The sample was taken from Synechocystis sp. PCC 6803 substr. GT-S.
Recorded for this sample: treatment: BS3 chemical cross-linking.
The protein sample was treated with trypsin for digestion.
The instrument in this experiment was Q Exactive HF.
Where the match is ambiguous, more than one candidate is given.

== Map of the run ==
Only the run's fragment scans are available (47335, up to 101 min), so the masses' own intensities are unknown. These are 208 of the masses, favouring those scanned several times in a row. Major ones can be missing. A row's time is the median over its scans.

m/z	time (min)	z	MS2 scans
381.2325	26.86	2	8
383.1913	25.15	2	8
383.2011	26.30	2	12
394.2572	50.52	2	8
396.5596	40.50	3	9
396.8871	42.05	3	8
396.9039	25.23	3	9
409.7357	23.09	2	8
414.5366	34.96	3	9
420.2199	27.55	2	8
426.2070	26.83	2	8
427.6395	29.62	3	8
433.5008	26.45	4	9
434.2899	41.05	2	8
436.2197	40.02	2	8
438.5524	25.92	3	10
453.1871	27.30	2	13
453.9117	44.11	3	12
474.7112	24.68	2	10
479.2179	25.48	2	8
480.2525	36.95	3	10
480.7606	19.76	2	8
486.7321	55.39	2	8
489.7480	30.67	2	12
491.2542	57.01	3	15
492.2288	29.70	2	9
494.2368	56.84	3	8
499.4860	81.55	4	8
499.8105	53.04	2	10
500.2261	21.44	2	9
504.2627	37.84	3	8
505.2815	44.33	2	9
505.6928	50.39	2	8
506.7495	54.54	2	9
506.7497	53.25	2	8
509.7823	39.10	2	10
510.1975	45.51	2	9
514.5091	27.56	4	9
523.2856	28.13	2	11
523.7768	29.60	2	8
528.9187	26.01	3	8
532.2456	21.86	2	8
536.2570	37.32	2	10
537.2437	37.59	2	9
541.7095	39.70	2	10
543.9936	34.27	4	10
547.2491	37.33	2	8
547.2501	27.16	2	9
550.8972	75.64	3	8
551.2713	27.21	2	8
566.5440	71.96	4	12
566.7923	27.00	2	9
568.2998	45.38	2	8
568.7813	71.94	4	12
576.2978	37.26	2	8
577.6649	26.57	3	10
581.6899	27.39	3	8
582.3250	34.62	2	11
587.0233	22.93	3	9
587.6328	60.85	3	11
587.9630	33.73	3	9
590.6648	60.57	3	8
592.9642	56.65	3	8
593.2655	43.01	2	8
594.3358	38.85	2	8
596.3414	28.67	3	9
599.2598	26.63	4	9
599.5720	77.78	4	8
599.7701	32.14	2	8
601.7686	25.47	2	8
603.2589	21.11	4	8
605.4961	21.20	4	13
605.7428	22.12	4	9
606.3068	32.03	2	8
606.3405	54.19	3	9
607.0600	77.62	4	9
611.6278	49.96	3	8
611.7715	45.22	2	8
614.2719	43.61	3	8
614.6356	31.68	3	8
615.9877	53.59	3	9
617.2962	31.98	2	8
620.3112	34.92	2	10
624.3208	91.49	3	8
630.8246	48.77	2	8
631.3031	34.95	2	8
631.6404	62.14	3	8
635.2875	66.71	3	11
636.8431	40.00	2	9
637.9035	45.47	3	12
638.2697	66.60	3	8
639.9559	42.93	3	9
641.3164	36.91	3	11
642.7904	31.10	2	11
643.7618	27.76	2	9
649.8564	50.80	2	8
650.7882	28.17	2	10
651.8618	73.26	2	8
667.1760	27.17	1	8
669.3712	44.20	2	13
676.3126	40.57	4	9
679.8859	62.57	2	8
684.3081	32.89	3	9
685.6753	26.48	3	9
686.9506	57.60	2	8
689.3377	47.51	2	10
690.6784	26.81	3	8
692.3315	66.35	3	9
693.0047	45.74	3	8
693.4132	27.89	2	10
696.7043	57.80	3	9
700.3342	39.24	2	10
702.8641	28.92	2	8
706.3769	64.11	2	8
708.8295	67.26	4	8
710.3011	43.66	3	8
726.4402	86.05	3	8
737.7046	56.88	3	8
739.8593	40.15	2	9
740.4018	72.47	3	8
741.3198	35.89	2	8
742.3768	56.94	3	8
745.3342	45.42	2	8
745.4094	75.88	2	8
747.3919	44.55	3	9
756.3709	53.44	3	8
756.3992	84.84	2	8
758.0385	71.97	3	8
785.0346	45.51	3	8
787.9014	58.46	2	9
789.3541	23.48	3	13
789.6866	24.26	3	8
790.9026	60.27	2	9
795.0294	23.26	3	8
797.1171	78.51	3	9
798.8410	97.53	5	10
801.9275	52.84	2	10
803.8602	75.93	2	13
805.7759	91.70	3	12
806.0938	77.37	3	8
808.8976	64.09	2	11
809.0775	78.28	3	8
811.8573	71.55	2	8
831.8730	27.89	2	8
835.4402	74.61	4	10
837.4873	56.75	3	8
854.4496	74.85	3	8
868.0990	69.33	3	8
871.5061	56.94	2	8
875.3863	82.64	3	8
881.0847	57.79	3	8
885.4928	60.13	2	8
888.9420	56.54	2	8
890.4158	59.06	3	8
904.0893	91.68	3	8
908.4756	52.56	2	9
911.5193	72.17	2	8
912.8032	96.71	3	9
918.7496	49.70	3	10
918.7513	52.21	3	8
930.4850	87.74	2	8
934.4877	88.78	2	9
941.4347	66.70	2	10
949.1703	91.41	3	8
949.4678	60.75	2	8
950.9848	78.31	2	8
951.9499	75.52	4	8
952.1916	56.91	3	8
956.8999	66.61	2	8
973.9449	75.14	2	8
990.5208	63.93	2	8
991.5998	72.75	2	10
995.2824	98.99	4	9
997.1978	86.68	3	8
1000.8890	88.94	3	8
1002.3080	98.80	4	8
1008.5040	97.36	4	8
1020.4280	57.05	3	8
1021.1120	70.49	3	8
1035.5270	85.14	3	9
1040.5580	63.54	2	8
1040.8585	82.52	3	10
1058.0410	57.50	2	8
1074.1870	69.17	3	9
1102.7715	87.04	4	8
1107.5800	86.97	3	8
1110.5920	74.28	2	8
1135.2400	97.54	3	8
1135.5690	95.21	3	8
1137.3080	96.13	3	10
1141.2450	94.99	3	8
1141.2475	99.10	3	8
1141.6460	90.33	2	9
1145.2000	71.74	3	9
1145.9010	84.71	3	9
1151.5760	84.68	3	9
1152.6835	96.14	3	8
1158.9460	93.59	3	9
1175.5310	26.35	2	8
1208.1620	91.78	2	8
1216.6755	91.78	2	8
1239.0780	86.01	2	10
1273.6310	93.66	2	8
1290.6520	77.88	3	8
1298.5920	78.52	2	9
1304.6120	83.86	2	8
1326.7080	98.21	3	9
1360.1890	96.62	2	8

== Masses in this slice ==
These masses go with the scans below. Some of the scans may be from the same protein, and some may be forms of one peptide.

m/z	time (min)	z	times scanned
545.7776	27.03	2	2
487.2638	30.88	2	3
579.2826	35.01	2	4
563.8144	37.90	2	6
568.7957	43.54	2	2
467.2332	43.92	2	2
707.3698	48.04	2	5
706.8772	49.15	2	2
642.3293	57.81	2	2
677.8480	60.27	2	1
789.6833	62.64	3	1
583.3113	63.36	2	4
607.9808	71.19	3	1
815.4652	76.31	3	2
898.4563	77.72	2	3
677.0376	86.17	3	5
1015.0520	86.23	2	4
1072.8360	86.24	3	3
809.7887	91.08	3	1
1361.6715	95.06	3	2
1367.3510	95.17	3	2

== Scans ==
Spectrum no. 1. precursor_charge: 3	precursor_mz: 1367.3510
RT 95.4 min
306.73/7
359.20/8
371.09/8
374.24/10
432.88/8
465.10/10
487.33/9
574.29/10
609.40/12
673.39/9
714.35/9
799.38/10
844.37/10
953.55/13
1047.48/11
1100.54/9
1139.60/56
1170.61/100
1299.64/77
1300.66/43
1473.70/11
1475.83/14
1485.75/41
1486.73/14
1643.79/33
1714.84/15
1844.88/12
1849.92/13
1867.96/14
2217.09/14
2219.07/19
Assignments: 374.24 y_3 +INK | 487.33 y_4 +L | 673.39 y_5 +W | 1170.61 y_10 | 1299.64 y_11 +E | 1485.75 y_12 +W | 1643.79 y_14 +GT | 1714.84 y_15 +A | 2217.09 y_19 | 609.40 b_6 | 953.55 b_9 +SAW | 1139.60 b_11 +DA | 1100.54 y_19-NH3++ | 574.29 int PLYEA
Suggested sequence: VVTPVLSAWDAPSDPLSM[+15.9949]PLYEAGTWEPAEAEWLINK with an M+1 precursor (moderate, 80%)

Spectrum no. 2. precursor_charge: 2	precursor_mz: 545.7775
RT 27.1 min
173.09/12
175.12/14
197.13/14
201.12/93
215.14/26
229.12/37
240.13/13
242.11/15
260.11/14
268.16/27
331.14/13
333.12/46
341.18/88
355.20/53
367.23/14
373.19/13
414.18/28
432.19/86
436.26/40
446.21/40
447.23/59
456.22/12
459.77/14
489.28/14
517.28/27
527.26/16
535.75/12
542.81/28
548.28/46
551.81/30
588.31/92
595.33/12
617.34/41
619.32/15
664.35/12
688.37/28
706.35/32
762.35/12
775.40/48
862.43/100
Assignments: 175.12 y_1 +R | 489.28 y_4 +SLN | 617.34 y_5 +Q | 688.37 y_6 +A | 775.40 y_7 +S | 862.43 y_8 +S | 229.12 b_2 +DL | 201.12 a_2
Suggested sequence: DLSSAQSLNR (very strong, 99%)

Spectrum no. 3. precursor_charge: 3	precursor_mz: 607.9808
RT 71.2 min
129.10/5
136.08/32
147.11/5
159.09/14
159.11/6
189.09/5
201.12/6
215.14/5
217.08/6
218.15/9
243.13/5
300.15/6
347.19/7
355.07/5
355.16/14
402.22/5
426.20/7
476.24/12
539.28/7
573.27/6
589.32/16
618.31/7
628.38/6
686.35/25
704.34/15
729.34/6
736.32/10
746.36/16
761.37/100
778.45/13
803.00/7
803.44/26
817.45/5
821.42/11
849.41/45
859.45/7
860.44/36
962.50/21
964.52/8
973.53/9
Assignments: 147.11 y_1 +K | 218.15 y_2 +A | 347.19 y_3 +E | 476.24 y_4 +E | 589.32 y_5 +I | 704.34 y_6 +D | 761.37 y_7 +G | 860.44 y_8 +V | 539.28 b_5 | 686.35 b_6 +F | 849.41 b_7 +Y | 962.50 b_8 +L | 129.10 y_1-H2O | 201.12 y_2-NH3 | 821.42 a_7 | 215.14 int IE-CO | 243.13 int IE | 355.16 int PEQ | 426.20 int PEQA | 573.27 int PEQAF | 136.08 imm Y
Suggested sequence: LPEQAFYLVGDIEEAK (very strong, 99%)

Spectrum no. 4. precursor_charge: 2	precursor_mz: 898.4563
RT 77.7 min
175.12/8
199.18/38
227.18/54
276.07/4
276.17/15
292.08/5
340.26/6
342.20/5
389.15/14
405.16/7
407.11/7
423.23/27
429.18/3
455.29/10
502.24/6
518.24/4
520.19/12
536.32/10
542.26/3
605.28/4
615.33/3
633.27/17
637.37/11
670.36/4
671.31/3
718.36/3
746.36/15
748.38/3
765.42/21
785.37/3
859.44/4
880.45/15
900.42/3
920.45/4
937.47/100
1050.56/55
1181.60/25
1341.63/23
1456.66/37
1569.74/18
Assignments: 175.12 y_1 +R | 276.17 y_2 +T | 423.23 y_3 +F | 536.32 y_4 +L | 637.37 y_5 +T | 765.42 y_6 +Q | 880.45 y_7 +D | 937.47 y_8 +G | 1050.56 y_9 +L | 1181.60 y_10 +M | 1341.63 y_11 +C[+57.0215] | 671.31 y_11++ | 1456.66 y_12 +D | 1569.74 y_13 +L | 785.37 y_13++ | 227.18 b_2 +LL | 340.26 b_3 +L | 455.29 b_4 +D | 746.36 b_6 +C[+57.0215]M | 859.44 b_7 +L | 920.45 y_8-NH3 | 199.18 a_2 | 718.36 a_6 | 276.07 int DC[+57.0215] | 292.08 int C[+57.0215]M | 342.20 int LLD | 389.15 int LDC[+57.0215] | 405.16 int C[+57.0215]ML | 407.11 int DC[+57.0215]M | 502.24 int LLDC[+57.0215] | 520.19 int LDC[+57.0215]M
Suggested sequence: LLLDC[+57.0215]MLGDQTLFTR (very strong, 99%)

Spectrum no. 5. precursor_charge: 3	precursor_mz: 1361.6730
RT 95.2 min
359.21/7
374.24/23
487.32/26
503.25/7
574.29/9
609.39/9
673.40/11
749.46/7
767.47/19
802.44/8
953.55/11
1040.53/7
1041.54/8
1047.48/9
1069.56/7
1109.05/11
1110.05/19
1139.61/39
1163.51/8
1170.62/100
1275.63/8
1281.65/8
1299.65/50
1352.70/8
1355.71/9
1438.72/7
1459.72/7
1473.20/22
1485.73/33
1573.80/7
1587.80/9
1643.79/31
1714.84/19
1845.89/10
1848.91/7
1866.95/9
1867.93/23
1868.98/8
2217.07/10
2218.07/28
Assignments: 374.24 y_3 +INK | 487.32 y_4 +L | 673.40 y_5 +W | 802.44 y_6 +E | 1170.62 y_10 | 1299.65 y_11 +E | 1485.73 y_12 +W | 1643.79 y_14 +GT | 1714.84 y_15 +A | 2217.07 y_19 | 1109.05 y_19++ | 609.39 b_6 | 767.47 b_8 +SA | 953.55 b_9 +W | 1139.61 b_11 +DA | 1438.72 b_14 +PSD | 1866.95 b_18 | 1281.65 y_11-H2O | 749.46 b_8-H2O | 1848.91 b_18-H2O | 503.25 int PLYE | 574.29 int PLYEA
Suggested sequence: VVTPVLSAWDAPSDPLSMPLYEAGTWEPAEAEWLINK (strong, 90%)

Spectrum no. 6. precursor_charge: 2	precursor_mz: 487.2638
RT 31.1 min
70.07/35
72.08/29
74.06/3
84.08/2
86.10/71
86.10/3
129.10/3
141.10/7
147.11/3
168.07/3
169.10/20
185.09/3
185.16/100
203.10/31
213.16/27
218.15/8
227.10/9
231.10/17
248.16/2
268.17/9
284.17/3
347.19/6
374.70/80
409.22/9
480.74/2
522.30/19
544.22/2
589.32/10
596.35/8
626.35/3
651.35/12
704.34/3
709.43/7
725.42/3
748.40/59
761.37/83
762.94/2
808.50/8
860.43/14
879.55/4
Relative to scan 3, this peptide measures about 848.41 Da lighter. Shared peaks include that scan's y_1, y_2, y_3, y_5, y_6, y_7 and y_8.
Assignments: 147.11 y_1 +K | 218.15 y_2 +A | 347.19 y_3 +E | 589.32 y_5 +IE | 704.34 y_6 +D | 761.37 y_7 +G | 860.43 y_8 +V | 213.16 b_2 +LV | 129.10 y_1-H2O | 185.16 a_2 | 72.08 imm V | 84.08 imm K-NH3 | 86.10 imm L/I
Suggested sequence: LVGDIEEAK (very strong, 99%)

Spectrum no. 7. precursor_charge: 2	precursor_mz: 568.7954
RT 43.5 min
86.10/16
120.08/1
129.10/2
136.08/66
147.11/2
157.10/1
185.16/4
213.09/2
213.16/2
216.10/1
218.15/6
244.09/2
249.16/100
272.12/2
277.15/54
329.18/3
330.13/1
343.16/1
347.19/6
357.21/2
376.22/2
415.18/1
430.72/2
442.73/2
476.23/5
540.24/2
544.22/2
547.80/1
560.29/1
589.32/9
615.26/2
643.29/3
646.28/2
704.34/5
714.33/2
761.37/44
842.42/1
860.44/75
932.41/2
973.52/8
Relative to scan 6, this peptide measures about 163.06 Da heavier. Recurring here: that scan's y_1, y_2, y_3, y_5, y_6, y_7 and y_8. Shifted by that mass: that scan's b_2 to 376.22 (b_3 here).
Assignments: 147.11 y_1 +K | 218.15 y_2 +A | 347.19 y_3 +E | 476.23 y_4 +E | 589.32 y_5 +I | 704.34 y_6 +D | 761.37 y_7 +G | 860.44 y_8 +V | 430.72 y_8++ | 973.52 y_9 +L | 277.15 b_2 +YL | 376.22 b_3 +V | 129.10 y_1-H2O | 329.18 y_3-H2O | 842.42 y_8-H2O | 249.16 a_2 | 157.10 int VG | 185.16 int LV-CO | 213.16 int LV | 272.12 int VGD | 330.13 int EEA | 415.18 int GDIE | 86.10 imm L/I | 136.08 imm Y
Suggested sequence: YLVGDIEEAK (very strong, 99%)

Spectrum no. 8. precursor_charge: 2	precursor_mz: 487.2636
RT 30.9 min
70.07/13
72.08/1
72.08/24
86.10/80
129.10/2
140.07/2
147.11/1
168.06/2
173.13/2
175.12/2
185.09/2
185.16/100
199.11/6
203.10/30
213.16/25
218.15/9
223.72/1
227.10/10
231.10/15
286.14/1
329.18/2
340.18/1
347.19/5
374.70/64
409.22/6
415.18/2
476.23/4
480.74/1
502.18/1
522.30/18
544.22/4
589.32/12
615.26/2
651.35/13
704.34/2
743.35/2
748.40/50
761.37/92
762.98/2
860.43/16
Same precursor as scan 6 and at about the same time. Shared peaks include scan 6's b_2, y_1, y_2, y_3, y_5, y_6, y_7 and y_8.
Assignments: 147.11 y_1 +K | 218.15 y_2 +A | 347.19 y_3 +E | 476.23 y_4 +E | 589.32 y_5 +I | 704.34 y_6 +D | 761.37 y_7 +G | 860.43 y_8 +V | 213.16 b_2 +LV | 129.10 y_1-H2O | 329.18 y_3-H2O | 743.35 y_7-H2O | 185.16 a_2 | 286.14 int GDI | 415.18 int GDIE | 72.08 imm V | 86.10 imm L/I
Suggested sequence: LVGDIEEAK (very strong, 99%)

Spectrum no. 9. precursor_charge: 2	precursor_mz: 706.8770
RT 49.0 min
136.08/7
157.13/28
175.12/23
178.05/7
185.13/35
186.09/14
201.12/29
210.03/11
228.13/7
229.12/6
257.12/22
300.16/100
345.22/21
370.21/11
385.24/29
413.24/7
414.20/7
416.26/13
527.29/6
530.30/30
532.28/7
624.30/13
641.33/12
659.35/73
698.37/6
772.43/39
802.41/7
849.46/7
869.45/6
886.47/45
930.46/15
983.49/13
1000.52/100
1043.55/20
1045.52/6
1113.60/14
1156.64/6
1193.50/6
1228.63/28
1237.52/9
Assignments: 175.12 y_1 +R | 345.22 y_3 +GI | 416.26 y_4 +A | 530.30 y_5 +N | 659.35 y_6 +E | 772.43 y_7 +L | 886.47 y_8 +N | 1000.52 y_9 +N | 1113.60 y_10 +I | 1228.63 y_11 +D | 185.13 b_2 +LA | 300.16 b_3 +D | 413.24 b_4 +I | 527.29 b_5 +N | 641.33 b_6 +N | 869.45 y_8-NH3 | 983.49 y_9-NH3 | 624.30 b_6-NH3 | 157.13 a_2 | 385.24 a_4 | 698.37 prec-NH3++ | 186.09 int NA | 201.12 int DI-CO | 228.13 int IN | 229.12 int DI | 414.20 int ADIN
Suggested sequence: LADINNLENAGIR (very strong, 99%)

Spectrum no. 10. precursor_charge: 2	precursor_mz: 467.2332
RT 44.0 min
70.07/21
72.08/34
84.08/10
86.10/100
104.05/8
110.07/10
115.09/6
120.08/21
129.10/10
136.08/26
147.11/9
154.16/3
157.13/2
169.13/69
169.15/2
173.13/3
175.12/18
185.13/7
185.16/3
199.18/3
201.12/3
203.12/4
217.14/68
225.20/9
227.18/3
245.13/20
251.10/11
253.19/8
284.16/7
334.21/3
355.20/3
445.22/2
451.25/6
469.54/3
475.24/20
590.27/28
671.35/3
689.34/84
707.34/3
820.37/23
Assignments: 175.12 y_1 +R | 475.24 y_3 +NW | 590.27 y_4 +D | 689.34 y_5 +V | 820.37 y_6 +M | 245.13 b_2 +LM | 217.14 a_2 | 72.08 imm V | 86.10 imm L/I | 104.05 imm M
Suggested sequence: LMVDNWR (very strong, 99%)

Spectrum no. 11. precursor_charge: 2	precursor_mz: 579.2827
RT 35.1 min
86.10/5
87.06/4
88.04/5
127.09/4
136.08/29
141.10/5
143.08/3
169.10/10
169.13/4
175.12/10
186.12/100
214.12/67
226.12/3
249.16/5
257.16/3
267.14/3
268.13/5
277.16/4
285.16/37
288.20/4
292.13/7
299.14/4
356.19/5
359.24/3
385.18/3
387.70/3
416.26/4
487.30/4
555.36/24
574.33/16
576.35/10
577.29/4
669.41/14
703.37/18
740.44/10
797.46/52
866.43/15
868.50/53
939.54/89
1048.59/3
Assignments: 175.12 y_1 +R | 288.20 y_2 +L | 359.24 y_3 +A | 416.26 y_4 +G | 487.30 y_5 +A | 574.33 y_6 +S | 703.37 y_7 +E | 866.43 y_8 +Y | 292.13 b_3 +AGY | 86.10 imm L/I | 136.08 imm Y
Suggested sequence: AGYYESAGALR (very strong, 99%)

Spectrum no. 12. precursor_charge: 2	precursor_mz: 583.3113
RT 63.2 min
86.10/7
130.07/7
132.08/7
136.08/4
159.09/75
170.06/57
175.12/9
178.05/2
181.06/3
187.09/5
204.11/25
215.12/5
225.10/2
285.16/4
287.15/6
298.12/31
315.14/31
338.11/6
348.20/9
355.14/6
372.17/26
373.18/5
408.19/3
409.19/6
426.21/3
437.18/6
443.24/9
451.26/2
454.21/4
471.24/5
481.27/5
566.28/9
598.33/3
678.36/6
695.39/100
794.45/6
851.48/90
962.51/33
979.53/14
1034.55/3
Assignments: 175.12 y_1 +R | 451.26 y_3 +YL | 598.33 y_4 +F | 695.39 y_5 +P | 348.20 y_5++ | 794.45 y_6 +V | 851.48 y_7 +G | 979.53 y_8 +Q | 315.14 b_2 +WQ | 372.17 b_3 +G | 471.24 b_4 +V | 678.36 y_5-NH3 | 962.51 y_8-NH3 | 298.12 b_2-NH3 | 355.14 b_3-NH3 | 454.21 b_4-NH3 | 287.15 a_2 | 443.24 a_4 | 285.16 int QGV | 408.19 int PFY | 86.10 imm L/I | 136.08 imm Y | 159.09 imm W
Suggested sequence: WQGVPFYLR (very strong, 99%)

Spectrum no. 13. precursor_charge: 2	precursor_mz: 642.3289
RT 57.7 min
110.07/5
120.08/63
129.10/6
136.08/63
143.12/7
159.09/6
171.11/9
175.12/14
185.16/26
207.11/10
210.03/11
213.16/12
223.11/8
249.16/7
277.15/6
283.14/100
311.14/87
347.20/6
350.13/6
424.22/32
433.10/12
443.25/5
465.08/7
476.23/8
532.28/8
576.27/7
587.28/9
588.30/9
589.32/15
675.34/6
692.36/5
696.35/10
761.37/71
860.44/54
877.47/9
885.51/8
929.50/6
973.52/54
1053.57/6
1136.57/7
Compared with scan 7, this peptide measures about 147.07 Da heavier. Shared peaks include that scan's y_3, y_4, y_5, y_7, y_8 and y_9. Moved by the same mass: scan 7's b_2 to 424.22 (b_3 here).
Assignments: 347.20 y_3 +EAK | 476.23 y_4 +E | 589.32 y_5 +I | 761.37 y_7 +GD | 860.44 y_8 +V | 973.52 y_9 +L | 1136.57 y_10 +Y | 311.14 b_2 +FY | 424.22 b_3 +L | 129.10 y_1-H2O | 283.14 a_2 | 185.16 int LV-CO | 213.16 int LV | 249.16 int YL-CO | 277.15 int YL | 120.08 imm F | 136.08 imm Y
Suggested sequence: FYLVGDIEEAK (very strong, 99%)

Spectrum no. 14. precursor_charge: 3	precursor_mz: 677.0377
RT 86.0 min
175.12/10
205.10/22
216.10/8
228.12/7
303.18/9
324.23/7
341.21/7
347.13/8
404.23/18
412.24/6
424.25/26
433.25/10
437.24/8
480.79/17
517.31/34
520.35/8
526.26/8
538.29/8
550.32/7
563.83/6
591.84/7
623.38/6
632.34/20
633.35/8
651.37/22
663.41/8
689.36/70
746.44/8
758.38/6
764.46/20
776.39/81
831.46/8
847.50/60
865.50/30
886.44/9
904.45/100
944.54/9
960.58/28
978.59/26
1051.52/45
Assignments: 175.12 y_1 +R | 303.18 y_2 +Q | 404.23 y_3 +T | 517.31 y_4 +L | 632.34 y_5 +D | 689.36 y_6 +G | 776.39 y_7 +S | 904.45 y_9 +GA | 1051.52 y_10 +F | 526.26 y_10++ | 538.29 b_5 | 651.37 b_6 +I | 764.46 b_7 +L | 865.50 b_8 +T | 978.59 b_9 +I | 758.38 y_7-H2O | 886.44 y_9-H2O | 746.44 b_7-H2O | 847.50 b_8-H2O | 960.58 b_9-H2O | 623.38 a_6 | 205.10 int FG | 216.10 int GAS | 324.23 int PLI | 437.24 int PEPL | 550.32 int PEPLI | 663.41 int PEPLIL
Suggested sequence: TPEPLILTIFGASGDLTQR (very strong, 99%)

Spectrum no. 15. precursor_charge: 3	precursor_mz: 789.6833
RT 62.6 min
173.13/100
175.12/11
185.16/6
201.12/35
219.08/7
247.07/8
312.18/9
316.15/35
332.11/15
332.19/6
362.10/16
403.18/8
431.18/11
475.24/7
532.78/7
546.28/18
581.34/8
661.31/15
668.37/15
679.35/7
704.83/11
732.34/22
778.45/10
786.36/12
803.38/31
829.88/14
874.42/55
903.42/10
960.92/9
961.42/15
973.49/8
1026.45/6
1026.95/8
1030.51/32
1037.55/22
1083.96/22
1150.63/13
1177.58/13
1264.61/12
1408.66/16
Assignments: 175.12 y_1 +R | 312.18 y_2 +H | 475.24 y_3 +Y | 546.28 y_4 +A | 661.31 y_5 +D | 732.34 y_6 +A | 803.38 y_7 +A | 874.42 y_8 +A | 973.49 y_9 +V | 1030.51 y_10 +G | 1177.58 y_11 +F | 1264.61 y_12 +S | 1408.66 y_14 +GS | 704.83 y_14++ | 786.36 y_15++ +Y | 829.88 y_16++ +S | 903.42 y_17++ +F | 960.92 y_18++ +D | 1026.45 y_19++ +M | 1083.96 y_20++ +D | 201.12 b_2 +TV | 316.15 b_3 +D | 173.13 a_2 | 219.08 int DM-CO | 247.07 int DM | 362.10 int DMD | 961.42 y_18++ M+1 | 1026.95 y_19++ M+1
Suggested sequence: TVDMDFSYGSSFGVAAADAYHR (very strong, 99%)

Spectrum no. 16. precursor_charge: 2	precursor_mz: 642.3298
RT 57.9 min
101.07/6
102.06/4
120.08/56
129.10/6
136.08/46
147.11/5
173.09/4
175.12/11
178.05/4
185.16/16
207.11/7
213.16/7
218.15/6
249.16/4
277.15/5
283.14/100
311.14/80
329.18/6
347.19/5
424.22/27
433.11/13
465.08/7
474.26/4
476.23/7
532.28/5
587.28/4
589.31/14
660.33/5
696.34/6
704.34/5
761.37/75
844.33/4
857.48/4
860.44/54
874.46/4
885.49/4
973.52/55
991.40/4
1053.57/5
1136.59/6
The same precursor as scan 13 and at about the same time. Shared peaks include scan 13's b_3, y_3, y_4, y_5, y_7, y_8, y_9 and y_10.
Assignments: 147.11 y_1 +K | 218.15 y_2 +A | 347.19 y_3 +E | 476.23 y_4 +E | 589.31 y_5 +I | 704.34 y_6 +D | 761.37 y_7 +G | 860.44 y_8 +V | 973.52 y_9 +L | 1136.59 y_10 +Y | 311.14 b_2 +FY | 424.22 b_3 +L | 129.10 y_1-H2O | 329.18 y_3-H2O | 283.14 a_2 | 185.16 int LV-CO | 213.16 int LV | 249.16 int YL-CO | 277.15 int YL | 102.06 imm E | 120.08 imm F | 136.08 imm Y
Suggested sequence: FYLVGDIEEAK (very strong, 99%)

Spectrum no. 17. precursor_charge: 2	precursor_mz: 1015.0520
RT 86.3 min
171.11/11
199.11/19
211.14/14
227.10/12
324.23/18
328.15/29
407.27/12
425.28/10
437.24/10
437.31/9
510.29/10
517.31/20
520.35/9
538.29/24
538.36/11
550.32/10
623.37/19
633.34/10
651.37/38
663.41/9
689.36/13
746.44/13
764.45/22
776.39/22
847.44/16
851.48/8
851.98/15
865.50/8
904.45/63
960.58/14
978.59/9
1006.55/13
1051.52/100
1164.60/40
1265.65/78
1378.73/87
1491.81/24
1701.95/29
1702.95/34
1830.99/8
The same neutral mass as scan 14, in a different charge state and at about the same time. Recurring here: scan 14's b_7, b_8, b_9, y_4, y_6, y_7, y_9 and y_10.
Assignments: 517.31 y_4 | 689.36 y_6 +GD | 776.39 y_7 +S | 904.45 y_9 +GA | 1051.52 y_10 +F | 1164.60 y_11 +I | 1265.65 y_12 +T | 1378.73 y_13 +L | 1491.81 y_14 +I | 1701.95 y_16 +PL | 851.48 y_16++ | 1830.99 y_17 +E | 199.11 b_2 +TP | 328.15 b_3 +E | 538.29 b_5 +PL | 651.37 b_6 +I | 764.45 b_7 +L | 865.50 b_8 +T | 978.59 b_9 +I | 746.44 b_7-H2O | 960.58 b_9-H2O | 171.11 a_2 | 510.29 a_5 | 623.37 a_6 | 211.14 int PL | 227.10 int PE | 324.23 int PLI | 437.24 int PEPL | 437.31 int PLIL | 538.36 int PLILT | 550.32 int PEPLI | 663.41 int PEPLIL | 851.98 y_16++ M+1 | 1702.95 y_16 M+1
Suggested sequence: TPEPLILTIFGASGDLTQR (very strong, 99%)

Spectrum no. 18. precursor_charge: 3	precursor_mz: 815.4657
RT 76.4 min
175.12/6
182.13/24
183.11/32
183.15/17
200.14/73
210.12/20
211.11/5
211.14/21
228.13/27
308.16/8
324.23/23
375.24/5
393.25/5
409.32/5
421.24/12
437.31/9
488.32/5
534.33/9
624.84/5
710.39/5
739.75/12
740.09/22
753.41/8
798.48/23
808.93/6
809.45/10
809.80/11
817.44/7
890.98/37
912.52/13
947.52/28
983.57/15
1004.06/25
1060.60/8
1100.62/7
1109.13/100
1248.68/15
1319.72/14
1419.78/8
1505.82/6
Assignments: 175.12 y_1 +R | 375.24 y_3 +SL | 488.32 y_4 +L | 798.48 y_7 +PNV | 912.52 y_8 +N | 983.57 y_9 +A | 1248.68 y_11 +HQ | 624.84 y_11++ | 1319.72 y_12 +A | 1505.82 y_14 +SV | 753.41 y_14++ | 817.44 y_15++ +Q | 890.98 y_16++ +F | 947.52 y_17++ +I | 1004.06 y_18++ +L | 1060.60 y_19++ +L | 1109.13 y_20++ +P | 739.75 y_20+++ | 228.13 b_2 +QV | 808.93 y_15-NH3++ | 1100.62 y_20-NH3++ | 210.12 b_2-H2O | 211.11 b_2-NH3 | 308.16 b_3-NH3 | 421.24 b_4-NH3 | 534.33 b_5-NH3 | 200.14 a_2 | 809.80 prec-NH3+++ | 183.15 int PL-CO | 211.14 int PL | 324.23 int PLL | 437.31 int PLLI | 740.09 y_20+++ M+1
Suggested sequence: QVPLLIFQSVAHQANPNVLSLR (very strong, 99%)

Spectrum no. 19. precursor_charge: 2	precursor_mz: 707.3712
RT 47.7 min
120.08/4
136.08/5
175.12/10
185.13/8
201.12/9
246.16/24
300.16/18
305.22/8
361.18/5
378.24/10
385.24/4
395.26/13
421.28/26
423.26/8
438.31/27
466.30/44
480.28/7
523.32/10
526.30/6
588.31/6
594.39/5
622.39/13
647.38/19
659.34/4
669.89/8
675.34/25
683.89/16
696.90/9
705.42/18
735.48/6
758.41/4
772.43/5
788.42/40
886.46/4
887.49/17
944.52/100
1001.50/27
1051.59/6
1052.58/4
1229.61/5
Relative to scan 9, this peptide measures about 0.99 Da heavier. Shared peaks include that scan's b_2, b_3, y_1, y_6, y_7 and y_8. Moved by the same mass: scan 9's y_9 to 1001.50, y_11 to 1229.61.
Assignments: 175.12 y_1 +R | 659.34 y_6 | 772.43 y_7 +L | 886.46 y_8 +N | 1001.50 y_9 +N[+0.9840] | 1229.61 y_11 +DI | 185.13 b_2 +LA | 300.16 b_3 +D
Suggested sequence: LADIN[+0.9840]NLENAGIR (moderate, 80%); or LADINN[+0.9840]LENAGIR (very weak, 5%)
The doubt is over which residue is modified.

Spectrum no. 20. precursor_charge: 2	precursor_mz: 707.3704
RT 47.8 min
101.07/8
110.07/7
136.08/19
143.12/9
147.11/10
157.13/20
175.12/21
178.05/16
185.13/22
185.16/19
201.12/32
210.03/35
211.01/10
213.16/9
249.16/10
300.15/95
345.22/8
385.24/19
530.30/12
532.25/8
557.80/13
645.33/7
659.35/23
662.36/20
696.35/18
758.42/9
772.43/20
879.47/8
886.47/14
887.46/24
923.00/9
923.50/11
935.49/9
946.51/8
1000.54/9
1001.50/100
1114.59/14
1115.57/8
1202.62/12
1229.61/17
Assignments: 175.12 y_1 +R | 345.22 y_3 +GI | 530.30 y_5 +NA | 659.35 y_6 +E | 772.43 y_7 +L | 886.47 y_8 +N | 1001.50 y_9 +N[+0.9840] | 1114.59 y_10 +I | 557.80 y_10++ | 1229.61 y_11 +D | 185.13 b_2 +LA | 300.15 b_3 +D | 157.13 a_2
Suggested sequence: LADIN[+0.9840]NLENAGIR (weak, 50%); or LADINN[+0.9840]LENAGIR (weak, 50%)
The doubt is over which residue is modified.

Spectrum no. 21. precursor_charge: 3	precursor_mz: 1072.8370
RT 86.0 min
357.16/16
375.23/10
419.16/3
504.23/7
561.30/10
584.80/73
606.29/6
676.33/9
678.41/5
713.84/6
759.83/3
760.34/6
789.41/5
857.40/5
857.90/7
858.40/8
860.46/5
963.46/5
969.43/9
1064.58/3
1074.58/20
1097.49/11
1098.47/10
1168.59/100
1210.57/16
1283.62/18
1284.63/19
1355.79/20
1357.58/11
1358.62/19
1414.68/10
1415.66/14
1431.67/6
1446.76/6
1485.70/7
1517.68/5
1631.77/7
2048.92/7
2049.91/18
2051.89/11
Assignments: 375.23 y_3 +SIR | 561.30 y_5 +AD | 676.33 y_6 +D | 789.41 y_7 +I | 860.46 y_8 +A | 1168.59 y_11 +PPN | 584.80 y_11++ | 1283.62 y_12 +D | 1414.68 y_13 +M | 1485.70 y_14 +A | 969.43 b_8 | 1097.49 b_9 +Q | 1210.57 b_10 +L | 1517.68 b_12 +FC[+57.0215] | 2048.92 b_17 | 857.40 b_14-H2O++ | 857.90 b_14-NH3++ | 419.16 int TAMD | 858.40 b_14-NH3++ M+1 | 1284.63 y_12 M+1
Suggested sequence: DMVQNHLMQLFC[+57.0215]LTAMDPPNAIDADSIR (strong, 90%)

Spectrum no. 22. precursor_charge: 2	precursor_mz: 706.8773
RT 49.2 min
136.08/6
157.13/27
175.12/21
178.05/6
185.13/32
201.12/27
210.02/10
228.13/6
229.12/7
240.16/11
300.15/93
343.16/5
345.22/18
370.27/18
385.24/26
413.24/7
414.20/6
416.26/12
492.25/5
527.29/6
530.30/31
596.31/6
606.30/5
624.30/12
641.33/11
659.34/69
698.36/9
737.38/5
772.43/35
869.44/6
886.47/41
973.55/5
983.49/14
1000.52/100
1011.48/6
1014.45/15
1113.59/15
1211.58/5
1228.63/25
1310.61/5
Same precursor as scan 9 and at about the same time. Shared peaks include scan 9's y_4, y_5, y_6, y_7, y_8, y_9, y_10 and y_11.
Assignments: 175.12 y_1 +R | 345.22 y_3 +GI | 416.26 y_4 +A | 530.30 y_5 +N | 659.34 y_6 +E | 772.43 y_7 +L | 886.47 y_8 +N | 1000.52 y_9 +N | 1113.59 y_10 +I | 1228.63 y_11 +D | 185.13 b_2 +LA | 300.15 b_3 +D | 413.24 b_4 +I | 527.29 b_5 +N | 641.33 b_6 +N | 869.44 y_8-NH3 | 983.49 y_9-NH3 | 492.25 y_9-NH3++ | 606.30 y_11-NH3++ | 624.30 b_6-NH3 | 737.38 b_7-NH3 | 157.13 a_2 | 385.24 a_4 | 698.36 prec-NH3++ | 201.12 int DI-CO | 228.13 int IN | 229.12 int DI | 414.20 int ADIN
Suggested sequence: LADINNLENAGIR (very strong, 99%)

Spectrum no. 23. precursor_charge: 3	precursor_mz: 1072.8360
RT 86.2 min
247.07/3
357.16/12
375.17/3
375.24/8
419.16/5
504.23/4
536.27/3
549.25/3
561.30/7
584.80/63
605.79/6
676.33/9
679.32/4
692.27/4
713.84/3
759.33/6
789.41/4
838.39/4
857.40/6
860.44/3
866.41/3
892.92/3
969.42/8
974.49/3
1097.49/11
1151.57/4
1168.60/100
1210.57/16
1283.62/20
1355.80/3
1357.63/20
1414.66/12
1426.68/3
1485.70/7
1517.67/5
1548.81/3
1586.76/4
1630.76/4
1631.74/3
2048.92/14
Same precursor as scan 21 and at about the same time. Recurring here: that scan's y_6, y_7, y_8, y_11, y_11++, y_12, y_13 and y_14.
Assignments: 375.24 y_3 +SIR | 561.30 y_5 +AD | 676.33 y_6 +D | 789.41 y_7 +I | 860.44 y_8 +A | 974.49 y_9 +N | 536.27 y_10++ +P | 1168.60 y_11 +P | 584.80 y_11++ | 1283.62 y_12 +D | 1414.66 y_13 +M | 1485.70 y_14 +A | 1586.76 y_15 +T | 247.07 b_2 +DM | 838.39 b_7 | 969.42 b_8 +M | 1097.49 b_9 +Q | 549.25 b_9++ | 1210.57 b_10 +L | 605.79 b_10++ | 1357.63 b_11 +F | 679.32 b_11++ | 1517.67 b_12 +C[+57.0215] | 759.33 b_12++ | 1630.76 b_13 +L | 866.41 b_14++ +T | 2048.92 b_17 +AMD | 1151.57 y_11-NH3 | 857.40 b_14-H2O++ | 892.92 b_15-H2O++ | 357.16 int C[+57.0215]LT-H2O | 375.17 int C[+57.0215]LT | 419.16 int TAMD
Suggested sequence: DMVQNHLMQLFC[+57.0215]LTAMDPPNAIDADSIR (very strong, 99%)

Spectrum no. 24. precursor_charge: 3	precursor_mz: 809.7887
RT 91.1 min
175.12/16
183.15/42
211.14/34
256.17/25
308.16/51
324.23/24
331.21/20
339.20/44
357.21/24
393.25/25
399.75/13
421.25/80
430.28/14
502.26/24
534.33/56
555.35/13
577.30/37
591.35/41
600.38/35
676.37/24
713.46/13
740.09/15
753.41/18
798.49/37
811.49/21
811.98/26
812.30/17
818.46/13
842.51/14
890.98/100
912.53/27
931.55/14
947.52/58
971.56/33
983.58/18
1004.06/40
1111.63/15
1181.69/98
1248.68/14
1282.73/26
Relative to scan 18, the neutral mass is about 17.03 Da lighter. The peaks in common include that scan's y_7, y_8, y_9, y_11, y_14++, y_16++, y_17++ and y_18++.
Assignments: 175.12 y_1 +R | 798.49 y_7 | 399.75 y_7++ | 912.53 y_8 +N | 983.58 y_9 +A | 1111.63 y_10 +Q | 1248.68 y_11 +H | 753.41 y_14++ +SVA | 890.98 y_16++ +FQ | 947.52 y_17++ +I | 1004.06 y_18++ +L | 308.16 b_3 +[-17.0265]-QVP | 421.25 b_4 +L | 534.33 b_5 +L | 393.25 a_4 | 183.15 int PL-CO | 211.14 int PL | 324.23 int PLL
Suggested sequence: [-17.0265]-QVPLLIFQSVAHQANPNVLSLR (very strong, 99%)

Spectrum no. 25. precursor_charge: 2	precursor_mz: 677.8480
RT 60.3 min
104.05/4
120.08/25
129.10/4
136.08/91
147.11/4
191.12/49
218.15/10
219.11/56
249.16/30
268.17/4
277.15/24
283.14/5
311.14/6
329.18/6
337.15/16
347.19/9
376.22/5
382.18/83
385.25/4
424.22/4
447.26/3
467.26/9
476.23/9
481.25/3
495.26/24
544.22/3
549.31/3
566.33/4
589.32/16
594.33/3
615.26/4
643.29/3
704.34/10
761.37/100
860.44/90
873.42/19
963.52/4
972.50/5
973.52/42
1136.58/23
Compared with scan 16, the neutral mass is about 71.04 Da heavier. Recurring here: scan 16's y_3, y_4, y_5, y_6, y_7, y_8, y_9 and y_10. Shifted by that mass: that scan's b_2 to 382.18 (b_3 here), b_3 to 495.26 (b_4 here).
Assignments: 147.11 y_1 +K | 218.15 y_2 +A | 347.19 y_3 +E | 476.23 y_4 +E | 589.32 y_5 +I | 704.34 y_6 +D | 761.37 y_7 +G | 860.44 y_8 +V | 973.52 y_9 +L | 1136.58 y_10 +Y | 219.11 b_2 +AF | 382.18 b_3 +Y | 495.26 b_4 +L | 594.33 b_5 +V | 129.10 y_1-H2O | 329.18 y_3-H2O | 191.12 a_2 | 467.26 a_4 | 566.33 a_5 | 249.16 int YL-CO | 277.15 int YL | 283.14 int FY-CO | 311.14 int FY | 376.22 int YLV | 424.22 int FYL | 120.08 imm F | 136.08 imm Y
Suggested sequence: AFYLVGDIEEAK (very strong, 99%)

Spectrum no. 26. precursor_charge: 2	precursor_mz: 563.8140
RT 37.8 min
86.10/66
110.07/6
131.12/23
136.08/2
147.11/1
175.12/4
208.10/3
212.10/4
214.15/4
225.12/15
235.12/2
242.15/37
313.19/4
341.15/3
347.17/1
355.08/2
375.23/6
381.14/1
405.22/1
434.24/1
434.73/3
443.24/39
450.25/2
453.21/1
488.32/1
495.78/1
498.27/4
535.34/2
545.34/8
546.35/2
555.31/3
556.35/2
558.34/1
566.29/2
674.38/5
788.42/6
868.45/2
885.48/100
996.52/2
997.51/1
Assignments: 175.12 y_1 +R | 375.23 y_3 +SL | 488.32 y_4 +I | 545.34 y_5 +G | 674.38 y_6 +E | 788.42 y_7 +N | 885.48 y_8 +P | 443.24 y_8++ | 242.15 b_2 +IQ | 868.45 y_8-NH3 | 434.24 y_8-H2O++ | 434.73 y_8-NH3++ | 996.52 y_9-NH3 | 498.27 y_9-H2O++ | 225.12 b_2-NH3 | 214.15 a_2 | 212.10 int PN | 341.15 int PNE | 86.10 imm L/I
Suggested sequence: IQPNEGISLR (very strong, 99%)

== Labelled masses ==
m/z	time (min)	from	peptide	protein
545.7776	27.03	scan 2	DLSSAQSLNR	zwf
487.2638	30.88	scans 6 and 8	LVGDIEEAK	atpD
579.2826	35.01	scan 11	AGYYESAGALR	zwf
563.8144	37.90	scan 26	IQPNEGISLR	zwf
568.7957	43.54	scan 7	YLVGDIEEAK	atpD
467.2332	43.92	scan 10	LMVDNWR	zwf
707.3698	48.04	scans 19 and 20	LADIN[+0.9840]NLENAGIR (site uncertain)	zwf
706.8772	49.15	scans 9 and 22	LADINNLENAGIR	zwf
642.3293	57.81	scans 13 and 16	FYLVGDIEEAK	atpD
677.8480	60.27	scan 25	AFYLVGDIEEAK	atpD
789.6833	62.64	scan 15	TVDMDFSYGSSFGVAAADAYHR	zwf
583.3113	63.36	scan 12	WQGVPFYLR	zwf
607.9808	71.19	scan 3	LPEQAFYLVGDIEEAK	atpD
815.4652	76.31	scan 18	QVPLLIFQSVAHQANPNVLSLR	zwf
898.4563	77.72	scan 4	LLLDC[+57.0215]MLGDQTLFTR	zwf
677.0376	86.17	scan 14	TPEPLILTIFGASGDLTQR	zwf
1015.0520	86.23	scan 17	TPEPLILTIFGASGDLTQR	zwf
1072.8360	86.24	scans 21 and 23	DMVQNHLMQLFC[+57.0215]LTAMDPPNAIDADSIR	zwf
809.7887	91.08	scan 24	[-17.0265]-QVPLLIFQSVAHQANPNVLSLR	zwf
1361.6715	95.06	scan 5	VVTPVLSAWDAPSDPLSMPLYEAGTWEPAEAEWLINK	zwf
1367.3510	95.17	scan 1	VVTPVLSAWDAPSDPLSM[+15.9949]PLYEAGTWEPAEAEWLINK with an M+1 precursor (uncertain)	zwf, if the peptide is right

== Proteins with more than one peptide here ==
- Scans 2, 4, 5, 9, 10, 11, 12, 14, 15, 17, 18, 19, 20, 21, 22, 23, 24 and 26: 12 peptides of Glucose-6-phosphate 1-dehydrogenase (zwf, P73411). These scans cover residues 18-36, 172-181, 243-281, 293-305, 341-356, 374-405, 419-455 and 465-501 of its 509 residues. Scan 1 may belong here too.
- Scans 3, 6, 7, 8, 13, 16 and 25: 5 peptides of ATP synthase subunit beta (atpD, P26527). These scans cover residues 459-474 of its 483 residues.